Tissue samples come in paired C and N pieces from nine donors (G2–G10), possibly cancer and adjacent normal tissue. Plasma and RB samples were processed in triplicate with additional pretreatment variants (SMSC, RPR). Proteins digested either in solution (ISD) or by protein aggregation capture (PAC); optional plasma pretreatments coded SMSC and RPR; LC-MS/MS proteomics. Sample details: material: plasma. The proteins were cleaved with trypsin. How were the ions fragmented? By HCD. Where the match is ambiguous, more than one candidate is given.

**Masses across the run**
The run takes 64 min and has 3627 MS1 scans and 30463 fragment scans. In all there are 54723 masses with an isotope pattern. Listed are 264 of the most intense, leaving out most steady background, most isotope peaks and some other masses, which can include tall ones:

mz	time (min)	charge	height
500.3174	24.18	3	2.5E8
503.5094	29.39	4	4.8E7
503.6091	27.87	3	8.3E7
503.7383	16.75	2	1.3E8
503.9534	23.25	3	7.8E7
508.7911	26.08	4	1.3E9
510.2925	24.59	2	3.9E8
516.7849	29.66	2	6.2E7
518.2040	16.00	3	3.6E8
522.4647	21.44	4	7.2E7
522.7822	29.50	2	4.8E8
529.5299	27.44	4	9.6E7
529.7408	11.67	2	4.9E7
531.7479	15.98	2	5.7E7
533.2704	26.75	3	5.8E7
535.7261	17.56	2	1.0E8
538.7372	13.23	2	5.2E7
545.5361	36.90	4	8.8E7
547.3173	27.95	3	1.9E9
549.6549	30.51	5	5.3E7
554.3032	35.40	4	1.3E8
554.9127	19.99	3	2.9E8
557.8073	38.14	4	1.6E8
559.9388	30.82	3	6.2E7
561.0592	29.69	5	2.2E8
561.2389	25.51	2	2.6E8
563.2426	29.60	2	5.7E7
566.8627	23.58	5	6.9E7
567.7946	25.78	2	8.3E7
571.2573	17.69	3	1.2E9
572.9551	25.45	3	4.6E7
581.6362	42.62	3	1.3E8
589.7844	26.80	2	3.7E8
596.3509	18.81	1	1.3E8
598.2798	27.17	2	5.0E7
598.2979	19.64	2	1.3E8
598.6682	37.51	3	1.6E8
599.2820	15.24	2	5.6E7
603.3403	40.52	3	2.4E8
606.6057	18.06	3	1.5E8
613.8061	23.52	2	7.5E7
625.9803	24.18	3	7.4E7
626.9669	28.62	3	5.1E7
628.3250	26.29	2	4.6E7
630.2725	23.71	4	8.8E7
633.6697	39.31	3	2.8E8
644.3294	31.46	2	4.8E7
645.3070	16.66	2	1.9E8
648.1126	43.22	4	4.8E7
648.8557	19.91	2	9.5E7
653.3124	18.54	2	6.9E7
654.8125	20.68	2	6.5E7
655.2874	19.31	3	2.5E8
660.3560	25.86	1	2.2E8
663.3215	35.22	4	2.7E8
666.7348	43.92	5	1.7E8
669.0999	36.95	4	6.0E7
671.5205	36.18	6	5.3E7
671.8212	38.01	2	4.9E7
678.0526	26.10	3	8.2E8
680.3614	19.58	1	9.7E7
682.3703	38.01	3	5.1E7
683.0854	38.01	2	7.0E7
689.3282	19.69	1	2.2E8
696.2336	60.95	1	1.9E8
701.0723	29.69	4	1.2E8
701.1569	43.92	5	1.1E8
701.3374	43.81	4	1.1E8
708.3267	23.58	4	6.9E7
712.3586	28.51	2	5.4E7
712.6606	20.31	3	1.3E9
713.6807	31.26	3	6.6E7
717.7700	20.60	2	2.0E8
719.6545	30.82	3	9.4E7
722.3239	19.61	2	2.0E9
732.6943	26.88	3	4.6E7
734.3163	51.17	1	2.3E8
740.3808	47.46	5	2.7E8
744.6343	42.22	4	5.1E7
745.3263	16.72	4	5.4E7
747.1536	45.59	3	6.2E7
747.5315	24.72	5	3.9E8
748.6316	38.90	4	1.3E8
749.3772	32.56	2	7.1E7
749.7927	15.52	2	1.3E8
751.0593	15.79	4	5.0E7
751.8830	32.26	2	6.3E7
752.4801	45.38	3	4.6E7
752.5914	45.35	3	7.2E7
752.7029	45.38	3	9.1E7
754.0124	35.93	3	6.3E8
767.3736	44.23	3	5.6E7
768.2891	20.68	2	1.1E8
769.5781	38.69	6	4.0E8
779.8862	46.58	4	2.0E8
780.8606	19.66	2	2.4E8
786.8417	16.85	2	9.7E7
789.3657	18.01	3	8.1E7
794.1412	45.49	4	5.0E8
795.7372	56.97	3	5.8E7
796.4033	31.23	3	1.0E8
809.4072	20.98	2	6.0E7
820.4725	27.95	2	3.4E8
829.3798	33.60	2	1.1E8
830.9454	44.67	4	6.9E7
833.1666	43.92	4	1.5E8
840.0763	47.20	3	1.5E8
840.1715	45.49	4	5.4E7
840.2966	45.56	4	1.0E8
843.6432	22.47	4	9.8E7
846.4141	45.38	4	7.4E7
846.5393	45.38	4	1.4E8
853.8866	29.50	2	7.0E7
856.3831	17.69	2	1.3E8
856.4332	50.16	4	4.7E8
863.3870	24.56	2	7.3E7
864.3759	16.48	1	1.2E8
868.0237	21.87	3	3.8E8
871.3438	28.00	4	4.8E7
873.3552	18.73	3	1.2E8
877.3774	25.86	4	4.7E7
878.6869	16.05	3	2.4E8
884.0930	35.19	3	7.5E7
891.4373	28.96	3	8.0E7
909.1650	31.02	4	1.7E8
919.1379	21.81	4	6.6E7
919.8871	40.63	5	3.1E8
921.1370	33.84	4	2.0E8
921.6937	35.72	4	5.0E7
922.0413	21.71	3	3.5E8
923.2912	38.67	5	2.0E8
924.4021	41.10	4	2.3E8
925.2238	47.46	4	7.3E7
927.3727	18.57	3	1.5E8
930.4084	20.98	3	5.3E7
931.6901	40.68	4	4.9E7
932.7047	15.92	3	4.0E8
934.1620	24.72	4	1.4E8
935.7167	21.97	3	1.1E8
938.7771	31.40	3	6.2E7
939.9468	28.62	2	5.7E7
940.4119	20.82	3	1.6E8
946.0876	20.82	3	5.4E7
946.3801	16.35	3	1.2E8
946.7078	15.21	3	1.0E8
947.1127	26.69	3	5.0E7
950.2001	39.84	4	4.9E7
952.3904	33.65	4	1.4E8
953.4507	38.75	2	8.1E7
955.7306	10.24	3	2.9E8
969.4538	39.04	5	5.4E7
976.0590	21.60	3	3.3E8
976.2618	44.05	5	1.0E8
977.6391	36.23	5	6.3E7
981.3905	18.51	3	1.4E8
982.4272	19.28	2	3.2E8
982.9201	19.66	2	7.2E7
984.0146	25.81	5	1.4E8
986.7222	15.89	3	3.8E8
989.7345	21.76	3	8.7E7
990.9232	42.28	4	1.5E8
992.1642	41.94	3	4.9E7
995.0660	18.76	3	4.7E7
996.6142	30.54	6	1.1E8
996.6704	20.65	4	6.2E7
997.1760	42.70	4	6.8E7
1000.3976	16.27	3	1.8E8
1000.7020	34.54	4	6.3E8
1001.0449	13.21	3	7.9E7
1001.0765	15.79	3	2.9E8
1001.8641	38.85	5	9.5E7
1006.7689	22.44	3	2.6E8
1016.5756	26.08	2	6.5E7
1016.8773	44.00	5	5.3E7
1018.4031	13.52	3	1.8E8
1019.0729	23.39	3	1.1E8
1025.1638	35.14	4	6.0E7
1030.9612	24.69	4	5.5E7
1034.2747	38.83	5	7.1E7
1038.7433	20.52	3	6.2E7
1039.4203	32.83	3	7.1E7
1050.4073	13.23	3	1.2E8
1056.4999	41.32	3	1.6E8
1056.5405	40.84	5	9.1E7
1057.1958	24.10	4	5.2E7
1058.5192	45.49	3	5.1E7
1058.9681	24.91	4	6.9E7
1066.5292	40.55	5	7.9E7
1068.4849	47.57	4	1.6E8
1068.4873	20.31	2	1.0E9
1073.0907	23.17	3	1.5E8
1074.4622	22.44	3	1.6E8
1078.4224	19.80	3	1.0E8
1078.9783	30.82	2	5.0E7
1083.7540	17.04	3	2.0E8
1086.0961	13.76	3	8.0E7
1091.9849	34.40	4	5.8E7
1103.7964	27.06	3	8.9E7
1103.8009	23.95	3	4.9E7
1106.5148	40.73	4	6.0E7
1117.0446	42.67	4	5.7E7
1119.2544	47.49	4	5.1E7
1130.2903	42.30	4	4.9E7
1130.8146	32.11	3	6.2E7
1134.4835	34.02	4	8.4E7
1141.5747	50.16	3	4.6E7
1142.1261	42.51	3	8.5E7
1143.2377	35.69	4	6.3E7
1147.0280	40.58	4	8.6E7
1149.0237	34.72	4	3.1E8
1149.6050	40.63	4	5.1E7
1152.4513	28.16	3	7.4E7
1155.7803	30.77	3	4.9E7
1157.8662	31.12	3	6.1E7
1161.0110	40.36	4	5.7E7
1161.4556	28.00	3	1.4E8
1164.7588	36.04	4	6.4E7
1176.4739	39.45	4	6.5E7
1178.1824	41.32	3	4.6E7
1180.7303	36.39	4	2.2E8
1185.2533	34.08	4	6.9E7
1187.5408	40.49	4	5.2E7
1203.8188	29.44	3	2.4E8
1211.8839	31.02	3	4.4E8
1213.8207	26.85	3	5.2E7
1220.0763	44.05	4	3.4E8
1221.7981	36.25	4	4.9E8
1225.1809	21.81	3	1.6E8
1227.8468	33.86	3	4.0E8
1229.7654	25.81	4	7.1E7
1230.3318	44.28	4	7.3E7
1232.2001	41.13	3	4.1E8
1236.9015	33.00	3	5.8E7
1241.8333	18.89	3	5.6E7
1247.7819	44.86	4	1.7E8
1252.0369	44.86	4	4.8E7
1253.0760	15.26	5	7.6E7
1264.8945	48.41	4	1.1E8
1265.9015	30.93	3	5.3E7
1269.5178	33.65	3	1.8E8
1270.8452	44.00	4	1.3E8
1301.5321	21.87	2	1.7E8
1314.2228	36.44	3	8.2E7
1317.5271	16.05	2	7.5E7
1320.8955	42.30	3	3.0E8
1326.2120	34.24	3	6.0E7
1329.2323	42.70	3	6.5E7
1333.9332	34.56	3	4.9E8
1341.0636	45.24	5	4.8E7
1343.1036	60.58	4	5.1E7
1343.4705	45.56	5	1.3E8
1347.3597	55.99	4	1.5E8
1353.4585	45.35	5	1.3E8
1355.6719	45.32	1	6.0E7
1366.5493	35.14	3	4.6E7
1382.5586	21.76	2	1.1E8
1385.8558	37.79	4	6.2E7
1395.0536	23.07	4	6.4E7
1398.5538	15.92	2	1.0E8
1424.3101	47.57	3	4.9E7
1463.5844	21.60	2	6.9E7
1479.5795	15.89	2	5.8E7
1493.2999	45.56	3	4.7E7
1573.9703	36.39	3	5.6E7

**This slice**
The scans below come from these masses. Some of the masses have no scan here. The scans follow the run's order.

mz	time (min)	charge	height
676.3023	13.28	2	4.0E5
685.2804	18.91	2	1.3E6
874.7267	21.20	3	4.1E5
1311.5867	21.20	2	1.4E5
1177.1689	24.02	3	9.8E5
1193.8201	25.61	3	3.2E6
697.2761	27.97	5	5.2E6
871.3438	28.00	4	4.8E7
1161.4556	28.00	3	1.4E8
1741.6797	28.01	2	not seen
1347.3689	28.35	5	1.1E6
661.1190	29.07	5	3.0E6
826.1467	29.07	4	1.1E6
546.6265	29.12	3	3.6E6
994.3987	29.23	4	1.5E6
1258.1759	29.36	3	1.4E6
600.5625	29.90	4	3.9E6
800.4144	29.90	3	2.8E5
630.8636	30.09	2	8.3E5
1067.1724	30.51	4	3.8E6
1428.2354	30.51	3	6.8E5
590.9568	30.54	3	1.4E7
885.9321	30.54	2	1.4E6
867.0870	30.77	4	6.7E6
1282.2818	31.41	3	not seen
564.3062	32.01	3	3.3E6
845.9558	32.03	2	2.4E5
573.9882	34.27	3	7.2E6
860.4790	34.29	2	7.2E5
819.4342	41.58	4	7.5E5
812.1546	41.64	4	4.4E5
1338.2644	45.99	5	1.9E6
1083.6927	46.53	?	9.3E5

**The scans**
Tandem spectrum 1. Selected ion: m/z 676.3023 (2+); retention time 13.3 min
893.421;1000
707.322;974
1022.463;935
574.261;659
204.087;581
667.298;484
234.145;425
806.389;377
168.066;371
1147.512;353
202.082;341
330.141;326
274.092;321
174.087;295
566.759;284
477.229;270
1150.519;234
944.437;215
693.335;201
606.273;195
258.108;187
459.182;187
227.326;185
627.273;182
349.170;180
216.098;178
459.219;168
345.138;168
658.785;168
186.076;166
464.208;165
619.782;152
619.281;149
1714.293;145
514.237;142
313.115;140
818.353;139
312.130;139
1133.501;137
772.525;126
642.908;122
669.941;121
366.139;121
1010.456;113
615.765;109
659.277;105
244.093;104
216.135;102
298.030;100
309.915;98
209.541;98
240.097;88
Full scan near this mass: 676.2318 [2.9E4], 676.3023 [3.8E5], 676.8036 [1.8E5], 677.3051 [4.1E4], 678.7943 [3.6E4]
Top candidate: NSQESVTEQDSK [99%]
Matched peaks: 893.421 = y8, 707.322 = y6, 1022.463 = y9, 667.298 = precursor-H2O^2, 234.145 = y2, 806.389 = y7, 202.082 = b2, 330.141 = b3, 174.087 = a2, 566.759 = y10-H2O^2, 477.229 = y4, 1150.519 = y10, 606.273 = y5, 258.108 = int QE, 459.182 = b4, 627.273 = b6-H2O, 349.170 = y3, 216.098 = int SQ, 459.219 = y4-H2O, 345.138 = int SQE, 619.782 = y11^2 iso1, 619.281 = y11^2, 313.115 = b3-NH3, 312.130 = b3-H2O, 1133.501 = y10-NH3, 244.093 = int QD, 216.135 = y2-H2O, 240.097 = int QE-H2O

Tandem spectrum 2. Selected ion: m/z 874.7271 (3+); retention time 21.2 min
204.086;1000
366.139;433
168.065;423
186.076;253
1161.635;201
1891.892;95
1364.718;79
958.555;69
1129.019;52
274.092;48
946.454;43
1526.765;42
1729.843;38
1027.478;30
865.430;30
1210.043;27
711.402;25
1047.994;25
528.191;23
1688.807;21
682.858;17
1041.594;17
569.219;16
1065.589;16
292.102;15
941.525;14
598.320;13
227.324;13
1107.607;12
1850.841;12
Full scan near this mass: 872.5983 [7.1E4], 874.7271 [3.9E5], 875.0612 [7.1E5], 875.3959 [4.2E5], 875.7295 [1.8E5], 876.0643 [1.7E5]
Top candidate: TPLTANITK with an N-glycan of about 1664 Da, composition not settled [90%]
Matched peaks: 204.086 = oxonium HexNAc, 366.139 = oxonium HexHexNAc, 168.065 = oxonium HexNAc-2H2O, 186.076 = oxonium HexNAc-H2O, 1161.635 = Y1, 1364.718 = Y2, 958.555 = Y0, 1526.765 = Y3, 711.402 = b7, 528.191 = oxonium Hex2HexNAc, 1688.807 = Y4, 682.858 = Y2^2, 598.320 = b6, 1850.841 = Y5

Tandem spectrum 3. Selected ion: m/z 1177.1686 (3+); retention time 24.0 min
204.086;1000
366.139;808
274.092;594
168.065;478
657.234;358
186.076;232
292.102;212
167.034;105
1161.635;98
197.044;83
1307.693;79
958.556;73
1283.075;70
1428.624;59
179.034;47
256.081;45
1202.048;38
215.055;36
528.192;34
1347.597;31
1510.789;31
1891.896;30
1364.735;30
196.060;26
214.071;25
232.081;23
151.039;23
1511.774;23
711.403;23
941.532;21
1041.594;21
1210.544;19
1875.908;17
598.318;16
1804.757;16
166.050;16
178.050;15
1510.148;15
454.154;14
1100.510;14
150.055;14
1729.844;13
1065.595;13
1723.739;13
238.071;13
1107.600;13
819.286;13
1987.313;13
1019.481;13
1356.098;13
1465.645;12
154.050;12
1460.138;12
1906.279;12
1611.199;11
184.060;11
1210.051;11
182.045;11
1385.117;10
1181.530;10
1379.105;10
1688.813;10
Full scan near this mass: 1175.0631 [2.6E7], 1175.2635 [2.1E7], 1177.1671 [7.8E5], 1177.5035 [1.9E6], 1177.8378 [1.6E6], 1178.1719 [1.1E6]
Top candidate: TPLTANITK, glycosylated (about 2571 Da of glycan, composition uncertain) [90%]
Matched peaks: 204.086 = oxonium HexNAc, 366.139 = oxonium HexHexNAc, 274.092 = oxonium NeuAc-H2O, 168.065 = oxonium HexNAc-2H2O, 657.234 = oxonium HexHexNAcNeuAc, 186.076 = oxonium HexNAc-H2O, 292.102 = oxonium NeuAc, 1161.635 = Y1, 1307.693 = Y1+Fuc, 958.556 = Y0, 528.192 = oxonium Hex2HexNAc, 1510.789 = Y2+Fuc, 1364.735 = Y2, 711.403 = b7, 598.318 = b6, 1688.813 = Y4

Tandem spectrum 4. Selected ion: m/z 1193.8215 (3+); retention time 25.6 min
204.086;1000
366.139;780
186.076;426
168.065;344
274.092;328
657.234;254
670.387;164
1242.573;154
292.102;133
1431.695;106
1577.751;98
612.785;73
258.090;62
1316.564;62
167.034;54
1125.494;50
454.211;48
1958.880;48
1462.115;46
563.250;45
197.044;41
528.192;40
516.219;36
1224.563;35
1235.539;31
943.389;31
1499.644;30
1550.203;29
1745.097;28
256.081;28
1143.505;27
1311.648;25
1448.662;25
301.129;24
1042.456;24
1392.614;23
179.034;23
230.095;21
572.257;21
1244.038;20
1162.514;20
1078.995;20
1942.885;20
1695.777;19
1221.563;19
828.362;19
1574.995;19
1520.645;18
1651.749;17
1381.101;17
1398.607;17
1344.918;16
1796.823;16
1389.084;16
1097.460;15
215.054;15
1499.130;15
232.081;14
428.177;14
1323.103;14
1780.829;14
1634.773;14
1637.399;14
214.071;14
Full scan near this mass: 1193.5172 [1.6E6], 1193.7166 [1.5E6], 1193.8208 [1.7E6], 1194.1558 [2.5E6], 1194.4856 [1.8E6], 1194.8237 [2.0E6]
Top candidate: not identified

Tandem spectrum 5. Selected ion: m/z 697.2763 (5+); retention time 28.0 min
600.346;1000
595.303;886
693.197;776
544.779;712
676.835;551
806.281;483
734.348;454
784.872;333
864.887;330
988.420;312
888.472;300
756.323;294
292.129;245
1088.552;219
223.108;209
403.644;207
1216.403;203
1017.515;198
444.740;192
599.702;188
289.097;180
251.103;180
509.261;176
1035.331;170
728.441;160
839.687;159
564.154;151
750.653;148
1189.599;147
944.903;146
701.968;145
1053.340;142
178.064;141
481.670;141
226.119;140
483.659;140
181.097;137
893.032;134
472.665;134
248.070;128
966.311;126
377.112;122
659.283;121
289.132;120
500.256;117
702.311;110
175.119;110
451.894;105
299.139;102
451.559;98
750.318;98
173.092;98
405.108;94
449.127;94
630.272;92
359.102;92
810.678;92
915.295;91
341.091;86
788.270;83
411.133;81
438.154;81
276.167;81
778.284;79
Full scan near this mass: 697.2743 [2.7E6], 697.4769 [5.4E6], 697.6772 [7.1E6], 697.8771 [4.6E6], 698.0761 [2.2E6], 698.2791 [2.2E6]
Top candidate: C(+57.02)QC(+57.02)DELC(+57.02)SYYQSC(+57.02)C(+57.02)TDYTAEC(+57.02)KPQVTR [99%]
Matched peaks: 600.346 = y5, 595.303 = y10^2, 693.197 = b5, 544.779 = y9^2, 676.835 = y11^2, 806.281 = b6, 734.348 = y12^2, 784.872 = y13^2, 864.887 = y14^2, 988.420 = y16^2, 888.472 = y7, 756.323 = y18^3, 292.129 = int YQ, 1088.552 = y9, 223.108 = int SY-CO, 1216.403 = b9, 1017.515 = y8, 444.740 = y7^2, 289.097 = b2, 251.103 = int SY, 509.261 = y8^2, 1035.331 = b8-H2O, 728.441 = y6, 839.687 = y20^3, 564.154 = b4, 1189.599 = y10, 944.903 = y15^2, 701.968 = y17^3, 1053.340 = b8, 226.119 = int PQ, 893.032 = y21^3, 248.070 = int C(+57.02)S, 966.311 = b7, 377.112 = int C(+57.02)TD, 659.283 = y16^3, 289.132 = int C(+57.02)K, 500.256 = y8-H2O^2, 175.119 = y1, 451.894 = y11^3 iso1, 451.559 = y11^3, 173.092 = int TA, 405.108 = int C(+57.02)DE, 449.127 = b3, 630.272 = y15^3, 359.102 = int C(+57.02)TD-H2O, 810.678 = y19^3, 788.270 = b6-H2O, 411.133 = int C(+57.02)SY, 276.167 = y2, 778.284 = a6

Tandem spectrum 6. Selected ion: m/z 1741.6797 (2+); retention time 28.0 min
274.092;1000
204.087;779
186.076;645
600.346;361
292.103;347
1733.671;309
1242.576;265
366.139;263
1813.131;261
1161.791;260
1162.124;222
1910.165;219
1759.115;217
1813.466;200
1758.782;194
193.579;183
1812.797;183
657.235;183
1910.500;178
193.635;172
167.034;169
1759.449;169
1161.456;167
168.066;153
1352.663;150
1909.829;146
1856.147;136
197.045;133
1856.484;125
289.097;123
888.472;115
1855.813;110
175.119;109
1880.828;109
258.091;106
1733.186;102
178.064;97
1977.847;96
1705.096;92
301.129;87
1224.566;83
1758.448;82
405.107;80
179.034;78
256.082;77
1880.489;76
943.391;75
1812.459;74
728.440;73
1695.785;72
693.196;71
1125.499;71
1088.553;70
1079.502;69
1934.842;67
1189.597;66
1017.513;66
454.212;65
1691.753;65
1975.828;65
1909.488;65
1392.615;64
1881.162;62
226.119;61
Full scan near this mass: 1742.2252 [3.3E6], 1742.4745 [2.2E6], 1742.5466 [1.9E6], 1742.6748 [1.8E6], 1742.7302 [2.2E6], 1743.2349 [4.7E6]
The same neutral mass as scan 5, in a different charge state and at about the same time. Recurring here: scan 5's b5, y1, y5, y6, y7, y8, y9 and y10.
Top candidate: C(+57.02)QC(+57.02)DELC(+57.02)SYYQSC(+57.02)C(+57.02)TDYTAEC(+57.02)KPQVTR [90%]
Matched peaks: 600.346 = y5, 1352.663 = y11, 289.097 = b2, 888.472 = y7, 175.119 = y1, 728.440 = y6, 693.196 = b5, 1088.553 = y9, 1189.597 = y10, 1017.513 = y8, 1975.828 = y16

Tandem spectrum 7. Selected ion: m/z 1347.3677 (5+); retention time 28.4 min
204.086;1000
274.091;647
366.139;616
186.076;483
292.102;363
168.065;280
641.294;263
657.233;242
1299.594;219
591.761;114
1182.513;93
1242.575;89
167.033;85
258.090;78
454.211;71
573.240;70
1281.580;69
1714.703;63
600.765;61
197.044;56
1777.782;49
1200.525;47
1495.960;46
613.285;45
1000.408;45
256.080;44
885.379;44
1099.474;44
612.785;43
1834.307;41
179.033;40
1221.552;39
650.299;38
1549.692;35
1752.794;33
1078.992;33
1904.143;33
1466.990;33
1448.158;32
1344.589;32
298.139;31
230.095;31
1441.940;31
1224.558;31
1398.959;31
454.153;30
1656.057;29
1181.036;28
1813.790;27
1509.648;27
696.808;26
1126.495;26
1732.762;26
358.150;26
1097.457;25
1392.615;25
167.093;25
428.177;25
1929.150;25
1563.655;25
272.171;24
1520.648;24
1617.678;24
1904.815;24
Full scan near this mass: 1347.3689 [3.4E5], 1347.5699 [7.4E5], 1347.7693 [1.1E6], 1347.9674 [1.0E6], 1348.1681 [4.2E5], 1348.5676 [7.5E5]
Top candidate: unknown

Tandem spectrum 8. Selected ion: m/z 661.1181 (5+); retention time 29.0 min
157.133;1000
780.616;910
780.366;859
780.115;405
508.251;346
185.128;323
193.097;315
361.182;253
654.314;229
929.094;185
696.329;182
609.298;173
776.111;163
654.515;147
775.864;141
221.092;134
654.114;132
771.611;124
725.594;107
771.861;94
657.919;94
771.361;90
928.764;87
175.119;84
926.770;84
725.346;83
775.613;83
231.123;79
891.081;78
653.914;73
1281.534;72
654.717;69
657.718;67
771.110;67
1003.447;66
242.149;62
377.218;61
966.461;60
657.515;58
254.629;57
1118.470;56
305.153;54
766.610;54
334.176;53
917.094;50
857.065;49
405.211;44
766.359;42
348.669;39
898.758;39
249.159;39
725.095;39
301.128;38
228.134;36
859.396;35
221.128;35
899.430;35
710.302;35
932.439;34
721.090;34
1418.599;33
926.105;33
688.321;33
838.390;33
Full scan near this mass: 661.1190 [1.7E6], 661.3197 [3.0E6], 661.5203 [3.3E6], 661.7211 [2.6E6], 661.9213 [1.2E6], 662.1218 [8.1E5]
Top candidate: AIGYLNTGYQRQLNYKHYDGSYSTFGER [99%]
Matched peaks: 157.133 = a2, 508.251 = y4, 185.128 = b2, 361.182 = y3, 929.094 = y23^3 iso1, 696.329 = y6, 609.298 = y5, 657.919 = precursor-NH3^5 iso1, 928.764 = y23^3, 175.119 = y1, 1281.534 = y11, 657.718 = precursor-NH3^5, 1003.447 = y9, 242.149 = b3, 377.218 = a4, 966.461 = y24^3, 657.515 = precursor-H2O^5, 254.629 = y4^2, 1118.470 = y10, 305.153 = y5^2, 334.176 = int IGY, 857.065 = y21^3, 405.211 = b4, 348.669 = y6^2, 859.396 = y7, 1418.599 = y12

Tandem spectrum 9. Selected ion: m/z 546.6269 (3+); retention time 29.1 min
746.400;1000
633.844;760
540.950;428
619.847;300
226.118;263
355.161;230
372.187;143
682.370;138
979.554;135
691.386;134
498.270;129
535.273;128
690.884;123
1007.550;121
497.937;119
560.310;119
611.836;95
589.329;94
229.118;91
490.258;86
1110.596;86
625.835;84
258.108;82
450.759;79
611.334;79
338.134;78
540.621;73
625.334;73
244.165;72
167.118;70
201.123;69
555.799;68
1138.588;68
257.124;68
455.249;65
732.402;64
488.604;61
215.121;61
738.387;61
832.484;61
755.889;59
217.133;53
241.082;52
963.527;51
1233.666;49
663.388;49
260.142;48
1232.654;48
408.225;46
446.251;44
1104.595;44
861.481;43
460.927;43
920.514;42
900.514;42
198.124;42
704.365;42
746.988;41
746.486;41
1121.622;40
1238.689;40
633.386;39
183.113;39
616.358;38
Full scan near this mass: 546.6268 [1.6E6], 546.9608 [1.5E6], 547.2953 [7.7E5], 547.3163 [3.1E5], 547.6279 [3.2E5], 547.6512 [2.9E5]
Top candidate: KMSMKIRPFFPQQ [90%]
Matched peaks: 746.400 = b12^2, 633.844 = b10^2, 540.950 = precursor-NH3^3, 226.118 = int PQ, 355.161 = y3-NH3, 372.187 = y3, 682.370 = b11^2, 560.310 = b9^2, 625.835 = b10-NH3^2 iso1, 258.108 = y2-NH3, 540.621 = precursor-H2O^3, 625.334 = b10-NH3^2, 257.124 = y2-H2O, 260.142 = b2, 198.124 = int PQ-CO

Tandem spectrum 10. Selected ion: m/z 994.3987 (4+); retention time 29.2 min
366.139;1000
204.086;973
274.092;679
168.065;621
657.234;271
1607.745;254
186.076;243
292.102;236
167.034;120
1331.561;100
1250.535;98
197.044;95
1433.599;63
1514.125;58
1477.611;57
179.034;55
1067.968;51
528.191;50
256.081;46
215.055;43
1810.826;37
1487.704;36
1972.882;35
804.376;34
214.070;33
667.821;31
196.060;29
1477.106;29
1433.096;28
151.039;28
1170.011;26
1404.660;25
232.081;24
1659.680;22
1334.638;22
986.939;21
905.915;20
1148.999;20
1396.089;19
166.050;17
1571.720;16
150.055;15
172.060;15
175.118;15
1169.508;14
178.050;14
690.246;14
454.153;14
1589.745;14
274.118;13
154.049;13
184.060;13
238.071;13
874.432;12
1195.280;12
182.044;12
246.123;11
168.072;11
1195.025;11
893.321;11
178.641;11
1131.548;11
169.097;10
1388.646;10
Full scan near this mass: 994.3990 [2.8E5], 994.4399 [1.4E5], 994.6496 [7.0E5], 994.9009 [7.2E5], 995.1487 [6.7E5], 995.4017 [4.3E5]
Top candidate: unidentified

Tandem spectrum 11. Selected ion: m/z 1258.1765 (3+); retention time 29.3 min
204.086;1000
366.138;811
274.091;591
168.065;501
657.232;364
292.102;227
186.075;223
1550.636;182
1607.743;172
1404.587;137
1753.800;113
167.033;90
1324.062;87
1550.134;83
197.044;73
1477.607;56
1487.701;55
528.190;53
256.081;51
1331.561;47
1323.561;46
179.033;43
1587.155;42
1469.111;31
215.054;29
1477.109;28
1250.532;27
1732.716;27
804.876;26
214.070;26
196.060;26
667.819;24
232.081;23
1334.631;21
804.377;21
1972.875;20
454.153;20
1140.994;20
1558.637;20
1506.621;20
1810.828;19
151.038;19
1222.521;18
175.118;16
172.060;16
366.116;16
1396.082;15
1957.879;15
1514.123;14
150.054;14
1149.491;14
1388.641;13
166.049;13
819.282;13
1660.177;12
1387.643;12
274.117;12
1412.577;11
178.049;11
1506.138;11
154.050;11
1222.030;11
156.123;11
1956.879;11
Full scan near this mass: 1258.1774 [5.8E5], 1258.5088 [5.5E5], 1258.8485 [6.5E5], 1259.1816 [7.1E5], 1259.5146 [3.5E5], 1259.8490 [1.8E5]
Top candidate: not identified

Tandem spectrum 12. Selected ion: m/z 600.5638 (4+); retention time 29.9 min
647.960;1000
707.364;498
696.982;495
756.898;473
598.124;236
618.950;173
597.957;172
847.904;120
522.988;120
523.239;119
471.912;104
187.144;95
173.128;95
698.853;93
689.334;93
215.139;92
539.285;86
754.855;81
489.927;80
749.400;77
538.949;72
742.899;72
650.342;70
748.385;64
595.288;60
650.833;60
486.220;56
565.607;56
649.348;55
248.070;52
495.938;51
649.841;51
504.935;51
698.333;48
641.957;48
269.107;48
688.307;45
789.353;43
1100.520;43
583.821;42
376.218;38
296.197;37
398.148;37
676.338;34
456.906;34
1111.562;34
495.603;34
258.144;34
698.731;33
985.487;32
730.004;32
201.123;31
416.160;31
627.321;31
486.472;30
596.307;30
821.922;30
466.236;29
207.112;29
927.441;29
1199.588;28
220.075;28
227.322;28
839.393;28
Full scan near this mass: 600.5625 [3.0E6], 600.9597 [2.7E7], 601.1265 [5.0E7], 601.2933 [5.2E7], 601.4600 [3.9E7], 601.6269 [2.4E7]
Top candidate: MRPSTDTITVMVENSHGLRVR [90%]
Matched peaks: 749.400 = y13^2, 649.348 = y11^2, 688.307 = b6, 789.353 = b7, 583.821 = y10^2, 985.487 = b18^2, 596.307 = precursor-NH3^4
Apparently also in the isolation window: LTVDKSRWQQGNVFSC(+57.02)SVMHEALHNHYTQK (6+, m/z 600.96): 215.139 = b2, 376.218 = y3, 539.285 = y4, 676.338 = y5, 927.441 = y7, 1111.562 = y9

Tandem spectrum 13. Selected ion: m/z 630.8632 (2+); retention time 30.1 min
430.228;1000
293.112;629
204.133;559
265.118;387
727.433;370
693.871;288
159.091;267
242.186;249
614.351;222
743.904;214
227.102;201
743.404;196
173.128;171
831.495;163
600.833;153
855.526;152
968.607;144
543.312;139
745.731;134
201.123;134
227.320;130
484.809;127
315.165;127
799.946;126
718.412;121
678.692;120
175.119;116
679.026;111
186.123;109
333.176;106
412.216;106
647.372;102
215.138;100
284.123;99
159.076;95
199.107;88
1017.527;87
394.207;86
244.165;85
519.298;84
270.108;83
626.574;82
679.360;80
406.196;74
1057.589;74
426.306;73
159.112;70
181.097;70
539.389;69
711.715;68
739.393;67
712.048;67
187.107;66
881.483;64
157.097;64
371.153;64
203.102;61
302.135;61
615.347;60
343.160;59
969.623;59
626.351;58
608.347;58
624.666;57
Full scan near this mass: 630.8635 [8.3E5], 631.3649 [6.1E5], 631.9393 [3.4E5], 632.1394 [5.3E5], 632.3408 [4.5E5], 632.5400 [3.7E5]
Top candidate: YELKLAIPEGK [99%]
Matched peaks: 430.228 = y4, 293.112 = b2, 204.133 = y2, 265.118 = a2, 727.433 = y7, 242.186 = int LK, 614.351 = y6, 227.102 = int PE, 831.495 = b7, 855.526 = y8, 968.607 = y9, 543.312 = y5, 484.809 = y9^2, 315.165 = y3-H2O, 718.412 = b6, 186.123 = y2-H2O, 333.176 = y3, 412.216 = y4-H2O, 647.372 = b5, 284.123 = int PEG, 199.107 = int PE-CO, 406.196 = b3, 1057.589 = b9, 426.306 = int LKLA, 187.107 = y2-NH3

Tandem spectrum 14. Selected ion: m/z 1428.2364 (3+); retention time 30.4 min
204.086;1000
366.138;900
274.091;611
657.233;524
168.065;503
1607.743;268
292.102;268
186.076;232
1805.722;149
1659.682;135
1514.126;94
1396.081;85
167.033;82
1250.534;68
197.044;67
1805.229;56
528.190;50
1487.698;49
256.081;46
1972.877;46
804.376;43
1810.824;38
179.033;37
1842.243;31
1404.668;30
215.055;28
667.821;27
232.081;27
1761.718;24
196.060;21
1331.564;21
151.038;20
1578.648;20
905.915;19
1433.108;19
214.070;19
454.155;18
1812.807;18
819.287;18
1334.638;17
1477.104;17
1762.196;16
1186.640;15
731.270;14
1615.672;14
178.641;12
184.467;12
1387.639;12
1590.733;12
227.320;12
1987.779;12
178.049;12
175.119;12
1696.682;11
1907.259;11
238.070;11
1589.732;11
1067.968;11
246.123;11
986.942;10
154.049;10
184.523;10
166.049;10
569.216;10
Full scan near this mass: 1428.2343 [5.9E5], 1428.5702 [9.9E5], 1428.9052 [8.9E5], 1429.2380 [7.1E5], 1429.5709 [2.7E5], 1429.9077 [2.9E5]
Top candidate: not identified

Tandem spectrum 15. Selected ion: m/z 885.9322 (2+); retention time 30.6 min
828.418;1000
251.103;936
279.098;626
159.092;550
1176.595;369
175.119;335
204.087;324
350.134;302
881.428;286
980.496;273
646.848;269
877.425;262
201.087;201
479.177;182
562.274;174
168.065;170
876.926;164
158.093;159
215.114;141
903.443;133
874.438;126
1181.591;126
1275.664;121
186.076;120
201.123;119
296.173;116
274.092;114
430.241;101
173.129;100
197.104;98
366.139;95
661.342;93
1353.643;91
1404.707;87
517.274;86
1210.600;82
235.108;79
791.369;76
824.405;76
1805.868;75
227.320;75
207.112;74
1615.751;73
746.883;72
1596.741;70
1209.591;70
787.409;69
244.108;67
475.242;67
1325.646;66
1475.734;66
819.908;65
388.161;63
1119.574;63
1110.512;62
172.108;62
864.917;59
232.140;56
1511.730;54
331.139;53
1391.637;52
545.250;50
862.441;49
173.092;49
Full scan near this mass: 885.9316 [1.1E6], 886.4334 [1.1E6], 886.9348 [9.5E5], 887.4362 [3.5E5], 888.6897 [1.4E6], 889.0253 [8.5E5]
Top candidate: DYAEVGRVGYVSGWGR [99%]
Matched peaks: 828.418 = y15^2, 251.103 = a2, 279.098 = b2, 159.092 = immonium W, 1176.595 = y11-NH3, 175.119 = y1, 350.134 = b3, 881.428 = y8, 980.496 = y9, 646.848 = y12^2, 877.425 = precursor-NH3^2, 201.087 = int AE, 479.177 = b4, 562.274 = y5, 876.926 = precursor-H2O^2, 158.093 = y1-NH3, 215.114 = y2-NH3, 1181.591 = a11, 1275.664 = y12-NH3, 661.342 = y6, 1353.643 = b13, 1404.707 = y13-NH3, 1210.600 = b11 iso1, 235.108 = int YA, 791.369 = b7, 824.405 = y7, 207.112 = int YA-CO, 746.883 = y14^2, 1596.741 = b15, 1209.591 = b11, 244.108 = int GW, 475.242 = y4, 1325.646 = a13, 1475.734 = y14-NH3, 819.908 = y15-NH3^2, 388.161 = int SGWG, 1119.574 = y10-NH3, 1110.512 = b10, 232.140 = y2, 331.139 = int SGW, 545.250 = y5-NH3, 173.092 = int AE-CO

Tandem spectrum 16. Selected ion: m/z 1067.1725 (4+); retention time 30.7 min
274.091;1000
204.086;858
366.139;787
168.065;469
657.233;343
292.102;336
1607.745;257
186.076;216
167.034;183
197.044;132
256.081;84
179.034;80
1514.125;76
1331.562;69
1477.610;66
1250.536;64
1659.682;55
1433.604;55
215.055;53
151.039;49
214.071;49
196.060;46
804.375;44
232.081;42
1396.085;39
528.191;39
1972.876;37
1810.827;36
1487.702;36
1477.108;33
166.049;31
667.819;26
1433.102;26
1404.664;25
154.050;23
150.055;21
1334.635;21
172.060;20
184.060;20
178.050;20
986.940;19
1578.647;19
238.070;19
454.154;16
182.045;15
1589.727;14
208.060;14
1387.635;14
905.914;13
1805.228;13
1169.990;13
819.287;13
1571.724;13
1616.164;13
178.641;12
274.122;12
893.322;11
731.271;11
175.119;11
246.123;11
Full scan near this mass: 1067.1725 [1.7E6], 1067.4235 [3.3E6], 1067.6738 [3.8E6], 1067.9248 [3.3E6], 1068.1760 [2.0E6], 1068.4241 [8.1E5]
Top candidate: not identified

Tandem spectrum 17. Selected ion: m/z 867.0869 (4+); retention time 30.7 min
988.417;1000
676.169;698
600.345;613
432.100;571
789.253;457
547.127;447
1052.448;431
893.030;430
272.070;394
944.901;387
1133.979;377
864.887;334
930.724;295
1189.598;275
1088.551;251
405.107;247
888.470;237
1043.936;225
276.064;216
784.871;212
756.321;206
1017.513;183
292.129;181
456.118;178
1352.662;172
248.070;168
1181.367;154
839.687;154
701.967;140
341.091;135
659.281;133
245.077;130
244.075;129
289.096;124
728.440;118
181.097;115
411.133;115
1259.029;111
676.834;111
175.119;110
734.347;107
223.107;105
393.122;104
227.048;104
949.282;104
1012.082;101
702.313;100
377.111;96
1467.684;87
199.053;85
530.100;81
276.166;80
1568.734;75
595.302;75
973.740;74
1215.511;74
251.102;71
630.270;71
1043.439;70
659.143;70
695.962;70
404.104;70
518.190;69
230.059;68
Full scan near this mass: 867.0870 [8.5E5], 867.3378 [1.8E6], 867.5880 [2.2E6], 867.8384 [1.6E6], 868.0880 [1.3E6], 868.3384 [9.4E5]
Against scan 6, the neutral mass is about 17.03 Da lighter. Shared peaks include that scan's y1, y5, y6, y7, y8, y9, y10 and y11. Shifted by that mass: scan 6's b2 to 272.070, b5 to 676.169.
Top candidate: C(+57.02)Q(-17.03)C(+57.02)DELC(+57.02)SYYQSC(+57.02)C(+57.02)TDYTAEC(+57.02)KPQVTR [75%]; alternatively something unlisted [25%]
Matched peaks: 988.417 = y16^2, 676.169 = b5, 600.345 = y5, 432.100 = b3, 789.253 = b6, 547.127 = b4, 1052.448 = y17^2, 893.030 = y21^3, 272.070 = b2, 944.901 = y15^2, 1133.979 = y18^2, 864.887 = y14^2, 930.724 = y22^3, 1189.598 = y10, 1088.551 = y9, 405.107 = int C(+57.02)DE, 888.470 = y7, 1043.936 = y17-NH3^2, 276.064 = int C(+57.02)D, 784.871 = y13^2, 756.321 = y18^3, 1017.513 = y8, 292.129 = int YQ, 1352.662 = y11, 248.070 = int C(+57.02)S, 1181.367 = b9-H2O, 839.687 = y20^3, 701.967 = y17^3, 659.281 = y16^3, 245.077 = int DE, 244.075 = a2, 728.440 = y6, 411.133 = int C(+57.02)SY, 1259.029 = y20^2, 676.834 = y11^2, 175.119 = y1, 734.347 = y12^2, 223.107 = int SY-CO, 393.122 = int C(+57.02)SY-H2O, 949.282 = b7, 1012.082 = y24^3, 377.111 = int C(+57.02)TD, 1467.684 = y12, 530.100 = b4-NH3, 276.166 = y2, 1568.734 = y13, 595.302 = y10^2, 973.740 = y23^3, 1215.511 = y19^2, 251.102 = int SY, 630.270 = y15^3, 1043.439 = y17-H2O^2, 659.143 = b5-NH3, 404.104 = a3, 518.190 = int C(+57.02)DEL, 230.059 = int C(+57.02)S-H2O

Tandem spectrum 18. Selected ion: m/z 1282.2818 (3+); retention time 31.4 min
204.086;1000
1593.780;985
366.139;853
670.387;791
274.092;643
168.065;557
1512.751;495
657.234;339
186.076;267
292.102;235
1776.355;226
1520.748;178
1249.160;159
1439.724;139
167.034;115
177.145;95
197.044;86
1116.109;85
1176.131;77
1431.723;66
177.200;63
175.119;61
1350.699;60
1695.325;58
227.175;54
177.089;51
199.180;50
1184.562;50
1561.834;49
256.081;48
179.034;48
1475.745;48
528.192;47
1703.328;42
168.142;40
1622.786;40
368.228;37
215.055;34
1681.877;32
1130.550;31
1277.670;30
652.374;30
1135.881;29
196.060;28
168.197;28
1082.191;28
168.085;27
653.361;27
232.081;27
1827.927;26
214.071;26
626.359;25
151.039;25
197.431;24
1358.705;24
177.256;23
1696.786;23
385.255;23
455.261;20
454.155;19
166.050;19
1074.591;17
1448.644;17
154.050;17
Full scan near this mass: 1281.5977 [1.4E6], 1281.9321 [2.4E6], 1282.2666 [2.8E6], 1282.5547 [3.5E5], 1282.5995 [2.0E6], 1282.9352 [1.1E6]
Top candidate: IIVPLNNRENISDPTSPLR with an N-glycan of about 1696 Da, composition not settled, taking the precursor as the M+1 isotope peak [90%]
Matched peaks: 204.086 = oxonium HexNAc, 366.139 = oxonium HexHexNAc, 670.387 = y6, 168.065 = oxonium HexNAc-2H2O, 186.076 = oxonium HexNAc-H2O, 1520.748 = Y5^2, 1249.160 = Y1+Fuc^2, 1439.724 = Y4^2, 1176.131 = Y1^2, 175.119 = y1, 1350.699 = Y2+Fuc^2, 227.175 = b2, 199.180 = a2, 528.192 = oxonium Hex2HexNAc, 368.228 = y3-NH3, 1277.670 = Y2^2, 652.374 = y6-H2O, 653.361 = y6-NH3, 1358.705 = Y3^2, 385.255 = y3, 455.261 = y4-NH3, 1074.591 = Y0^2

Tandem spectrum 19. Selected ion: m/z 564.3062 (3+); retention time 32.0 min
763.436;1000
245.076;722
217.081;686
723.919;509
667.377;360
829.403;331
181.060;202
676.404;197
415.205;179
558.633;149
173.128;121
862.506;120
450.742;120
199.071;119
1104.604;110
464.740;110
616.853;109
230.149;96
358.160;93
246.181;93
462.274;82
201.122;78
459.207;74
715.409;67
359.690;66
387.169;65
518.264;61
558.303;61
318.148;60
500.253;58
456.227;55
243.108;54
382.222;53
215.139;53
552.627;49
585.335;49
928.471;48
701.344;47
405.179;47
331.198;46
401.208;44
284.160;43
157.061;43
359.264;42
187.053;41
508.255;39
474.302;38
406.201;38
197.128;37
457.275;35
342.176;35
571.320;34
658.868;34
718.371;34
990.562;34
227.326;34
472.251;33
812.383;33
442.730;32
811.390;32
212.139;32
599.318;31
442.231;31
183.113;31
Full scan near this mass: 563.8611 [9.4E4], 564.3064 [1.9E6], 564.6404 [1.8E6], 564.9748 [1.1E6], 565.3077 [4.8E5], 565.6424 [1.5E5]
Top candidate: DELTKNQVSLTCLVK [99%]
Matched peaks: 763.436 = y7, 245.076 = b2, 217.081 = a2, 723.919 = y13^2, 667.377 = y12^2, 829.403 = b7, 676.404 = y6, 415.205 = b7^2, 558.633 = precursor-NH3^3, 173.128 = int SL-CO, 862.506 = y8, 1104.604 = y10, 464.740 = b8^2, 616.853 = y11^2, 230.149 = int TK, 358.160 = b3, 246.181 = y2, 462.274 = y4, 201.122 = int SL, 459.207 = b4, 715.409 = y13-NH3^2, 558.303 = precursor-H2O^3, 318.148 = int LTC, 456.227 = b8-NH3^2, 243.108 = int NQ, 382.222 = y7^2, 215.139 = int LT, 928.471 = b8, 701.344 = b6, 405.179 = int SLTC, 359.264 = y3, 508.255 = b9^2, 406.201 = b7-H2O^2, 197.128 = int LT-H2O, 457.275 = int LTKN, 342.176 = int NQV, 658.868 = y12-NH3^2, 990.562 = y9, 472.251 = int TKNQ, 812.383 = b7-NH3, 811.390 = b7-H2O, 212.139 = int TK-H2O, 183.113 = int SL-H2O

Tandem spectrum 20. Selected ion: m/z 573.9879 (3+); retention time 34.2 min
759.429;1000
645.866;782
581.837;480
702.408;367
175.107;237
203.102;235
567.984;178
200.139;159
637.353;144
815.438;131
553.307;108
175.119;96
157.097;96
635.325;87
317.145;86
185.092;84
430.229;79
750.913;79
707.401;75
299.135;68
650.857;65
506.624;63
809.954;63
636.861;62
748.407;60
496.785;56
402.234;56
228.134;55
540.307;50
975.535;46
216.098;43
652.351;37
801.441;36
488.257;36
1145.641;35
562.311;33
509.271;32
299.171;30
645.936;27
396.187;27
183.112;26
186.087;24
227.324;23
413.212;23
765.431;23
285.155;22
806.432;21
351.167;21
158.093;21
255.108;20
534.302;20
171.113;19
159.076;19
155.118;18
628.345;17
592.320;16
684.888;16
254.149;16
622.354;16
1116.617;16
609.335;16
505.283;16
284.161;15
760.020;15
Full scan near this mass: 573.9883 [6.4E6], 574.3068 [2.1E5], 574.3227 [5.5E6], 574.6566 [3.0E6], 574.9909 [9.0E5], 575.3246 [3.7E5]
Top candidate: TTNIQGINLLFSSRR [99%]
Matched peaks: 759.429 = y13^2, 645.866 = y11^2, 581.837 = y10^2, 702.408 = y12^2, 175.107 = a2, 203.102 = b2, 567.984 = precursor-H2O^3, 200.139 = int NI-CO, 637.353 = y11-NH3^2, 175.119 = y1, 635.325 = y5-NH3, 317.145 = b3, 185.092 = b2-H2O, 430.229 = b4, 750.913 = y13-NH3^2, 299.135 = b3-H2O, 506.624 = y13^3, 809.954 = y14^2, 636.861 = y11-H2O^2, 748.407 = y6-NH3, 496.785 = y8^2, 402.234 = a4, 228.134 = int NI, 540.307 = y14^3, 975.535 = y8-NH3, 216.098 = int TN, 652.351 = y5, 801.441 = y14-NH3^2, 488.257 = y4-NH3, 1145.641 = y10-NH3, 299.171 = int IQG, 186.087 = int QG, 413.212 = int NIQG, 765.431 = y6, 285.155 = int GIN, 158.093 = y1-NH3, 171.113 = int GI, 505.283 = y4

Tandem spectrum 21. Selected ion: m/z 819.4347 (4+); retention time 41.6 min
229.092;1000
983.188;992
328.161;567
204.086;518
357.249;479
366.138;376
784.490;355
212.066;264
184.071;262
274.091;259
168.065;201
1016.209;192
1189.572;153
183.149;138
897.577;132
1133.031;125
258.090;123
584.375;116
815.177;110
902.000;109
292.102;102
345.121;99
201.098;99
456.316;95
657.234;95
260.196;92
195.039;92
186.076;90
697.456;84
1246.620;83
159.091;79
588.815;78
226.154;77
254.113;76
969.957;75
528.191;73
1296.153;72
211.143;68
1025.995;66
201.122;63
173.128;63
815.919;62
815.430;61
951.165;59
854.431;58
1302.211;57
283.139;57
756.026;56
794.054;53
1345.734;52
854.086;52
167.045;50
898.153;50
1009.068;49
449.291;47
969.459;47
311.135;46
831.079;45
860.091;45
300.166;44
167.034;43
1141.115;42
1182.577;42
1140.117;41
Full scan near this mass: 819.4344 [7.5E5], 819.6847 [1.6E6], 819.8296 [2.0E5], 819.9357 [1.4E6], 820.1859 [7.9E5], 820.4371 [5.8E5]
Top candidate: NNVPC(+57.02)SPKVDFTLSSERDFALLSLQVPLK [99%]
Matched peaks: 229.092 = b2, 983.188 = y26^3, 328.161 = b3, 357.249 = y3, 784.490 = y7, 212.066 = b2-NH3, 1016.209 = y27^3, 1189.572 = b21^2, 183.149 = int PL-CO, 897.577 = y8, 1133.031 = b20^2, 258.090 = int PC(+57.02), 584.375 = y5, 815.177 = precursor-NH3^4, 902.000 = y16^2, 345.121 = int PC(+57.02)S, 201.098 = a2, 456.316 = y4, 260.196 = y2, 697.456 = y6, 226.154 = int PK, 211.143 = int PL, 201.122 = int LS, 173.128 = int LS-CO, 815.430 = precursor-NH3^4 iso1, 1302.211 = y23^2, 1345.734 = y24^2, 1009.068 = y18^2, 449.291 = y8^2, 311.135 = b3-NH3, 831.079 = b22^3, 860.091 = b23^3, 300.166 = a3, 1140.117 = y20^2

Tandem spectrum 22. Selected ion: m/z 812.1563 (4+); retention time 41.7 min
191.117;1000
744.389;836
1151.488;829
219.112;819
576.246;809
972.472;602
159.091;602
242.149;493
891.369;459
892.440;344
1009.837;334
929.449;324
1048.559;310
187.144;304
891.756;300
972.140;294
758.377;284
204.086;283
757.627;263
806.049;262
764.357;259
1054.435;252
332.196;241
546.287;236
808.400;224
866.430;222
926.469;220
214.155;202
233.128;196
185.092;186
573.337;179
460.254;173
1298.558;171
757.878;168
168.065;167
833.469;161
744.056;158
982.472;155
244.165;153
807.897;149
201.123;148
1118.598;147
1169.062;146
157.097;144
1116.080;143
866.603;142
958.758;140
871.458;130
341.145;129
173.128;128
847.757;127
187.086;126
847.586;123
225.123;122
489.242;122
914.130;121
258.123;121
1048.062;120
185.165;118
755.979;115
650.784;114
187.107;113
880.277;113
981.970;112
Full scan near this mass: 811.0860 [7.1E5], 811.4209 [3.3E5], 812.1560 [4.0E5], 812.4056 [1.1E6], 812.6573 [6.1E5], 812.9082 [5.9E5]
Top candidate: AFIQLWAFDAVKGKC(+57.02)VLFPYGGC(+57.02)QGNGNK [90%]
Matched peaks: 191.117 = a2, 1151.488 = y11, 219.112 = b2, 576.246 = y11^2, 972.472 = y26^3 iso1, 159.091 = immonium W, 242.149 = int IQ, 891.369 = y9, 1009.837 = y27^3, 929.449 = y25^3, 891.756 = y24^3, 972.140 = y26^3, 757.627 = y27^4, 806.049 = y22^3, 1054.435 = y10, 332.196 = b3, 214.155 = int IQ-CO, 573.337 = b5, 460.254 = b4, 1298.558 = y12, 757.878 = y27^4 iso1, 807.897 = precursor-NH3^4, 489.242 = y5, 258.123 = int WA, 1048.062 = b18^2

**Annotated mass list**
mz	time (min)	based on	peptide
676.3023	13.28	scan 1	NSQESVTEQDSK
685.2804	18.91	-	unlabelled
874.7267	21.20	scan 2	TPLTANITK with an N-glycan of about 1664 Da, composition not settled
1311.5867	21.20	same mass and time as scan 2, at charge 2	TPLTANITK plus an N-glycan near 1664 Da; its composition is open
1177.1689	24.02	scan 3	TPLTANITK carrying about 2571 Da of N-glycan of unsettled composition
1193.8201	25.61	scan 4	unlabelled
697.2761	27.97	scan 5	C(+57.02)QC(+57.02)DELC(+57.02)SYYQSC(+57.02)C(+57.02)TDYTAEC(+57.02)KPQVTR
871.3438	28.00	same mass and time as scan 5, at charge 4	C(+57.02)QC(+57.02)DELC(+57.02)SYYQSC(+57.02)C(+57.02)TDYTAEC(+57.02)KPQVTR
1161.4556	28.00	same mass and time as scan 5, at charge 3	C(+57.02)QC(+57.02)DELC(+57.02)SYYQSC(+57.02)C(+57.02)TDYTAEC(+57.02)KPQVTR
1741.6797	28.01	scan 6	C(+57.02)QC(+57.02)DELC(+57.02)SYYQSC(+57.02)C(+57.02)TDYTAEC(+57.02)KPQVTR
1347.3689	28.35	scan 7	unlabelled
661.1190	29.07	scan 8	AIGYLNTGYQRQLNYKHYDGSYSTFGER
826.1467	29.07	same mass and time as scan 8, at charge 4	AIGYLNTGYQRQLNYKHYDGSYSTFGER
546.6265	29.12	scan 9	KMSMKIRPFFPQQ
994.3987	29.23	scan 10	unlabelled
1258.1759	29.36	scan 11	unlabelled
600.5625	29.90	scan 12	MRPSTDTITVMVENSHGLRVR
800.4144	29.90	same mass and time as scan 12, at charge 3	MRPSTDTITVMVENSHGLRVR
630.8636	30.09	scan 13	YELKLAIPEGK
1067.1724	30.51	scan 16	unlabelled
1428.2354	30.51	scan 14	unlabelled
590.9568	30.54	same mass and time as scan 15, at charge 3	DYAEVGRVGYVSGWGR
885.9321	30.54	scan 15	DYAEVGRVGYVSGWGR
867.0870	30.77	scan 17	C(+57.02)Q(-17.03)C(+57.02)DELC(+57.02)SYYQSC(+57.02)C(+57.02)TDYTAEC(+57.02)KPQVTR (uncertain)
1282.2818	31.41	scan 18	IIVPLNNRENISDPTSPLR plus an N-glycan near 1696 Da; its composition is open, taking the precursor as the M+1 isotope peak
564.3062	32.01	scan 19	DELTKNQVSLTCLVK
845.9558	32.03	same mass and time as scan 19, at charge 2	DELTKNQVSLTCLVK
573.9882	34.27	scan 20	TTNIQGINLLFSSRR
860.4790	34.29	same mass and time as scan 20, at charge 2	TTNIQGINLLFSSRR
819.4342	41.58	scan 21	NNVPC(+57.02)SPKVDFTLSSERDFALLSLQVPLK
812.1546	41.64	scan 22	AFIQLWAFDAVKGKC(+57.02)VLFPYGGC(+57.02)QGNGNK
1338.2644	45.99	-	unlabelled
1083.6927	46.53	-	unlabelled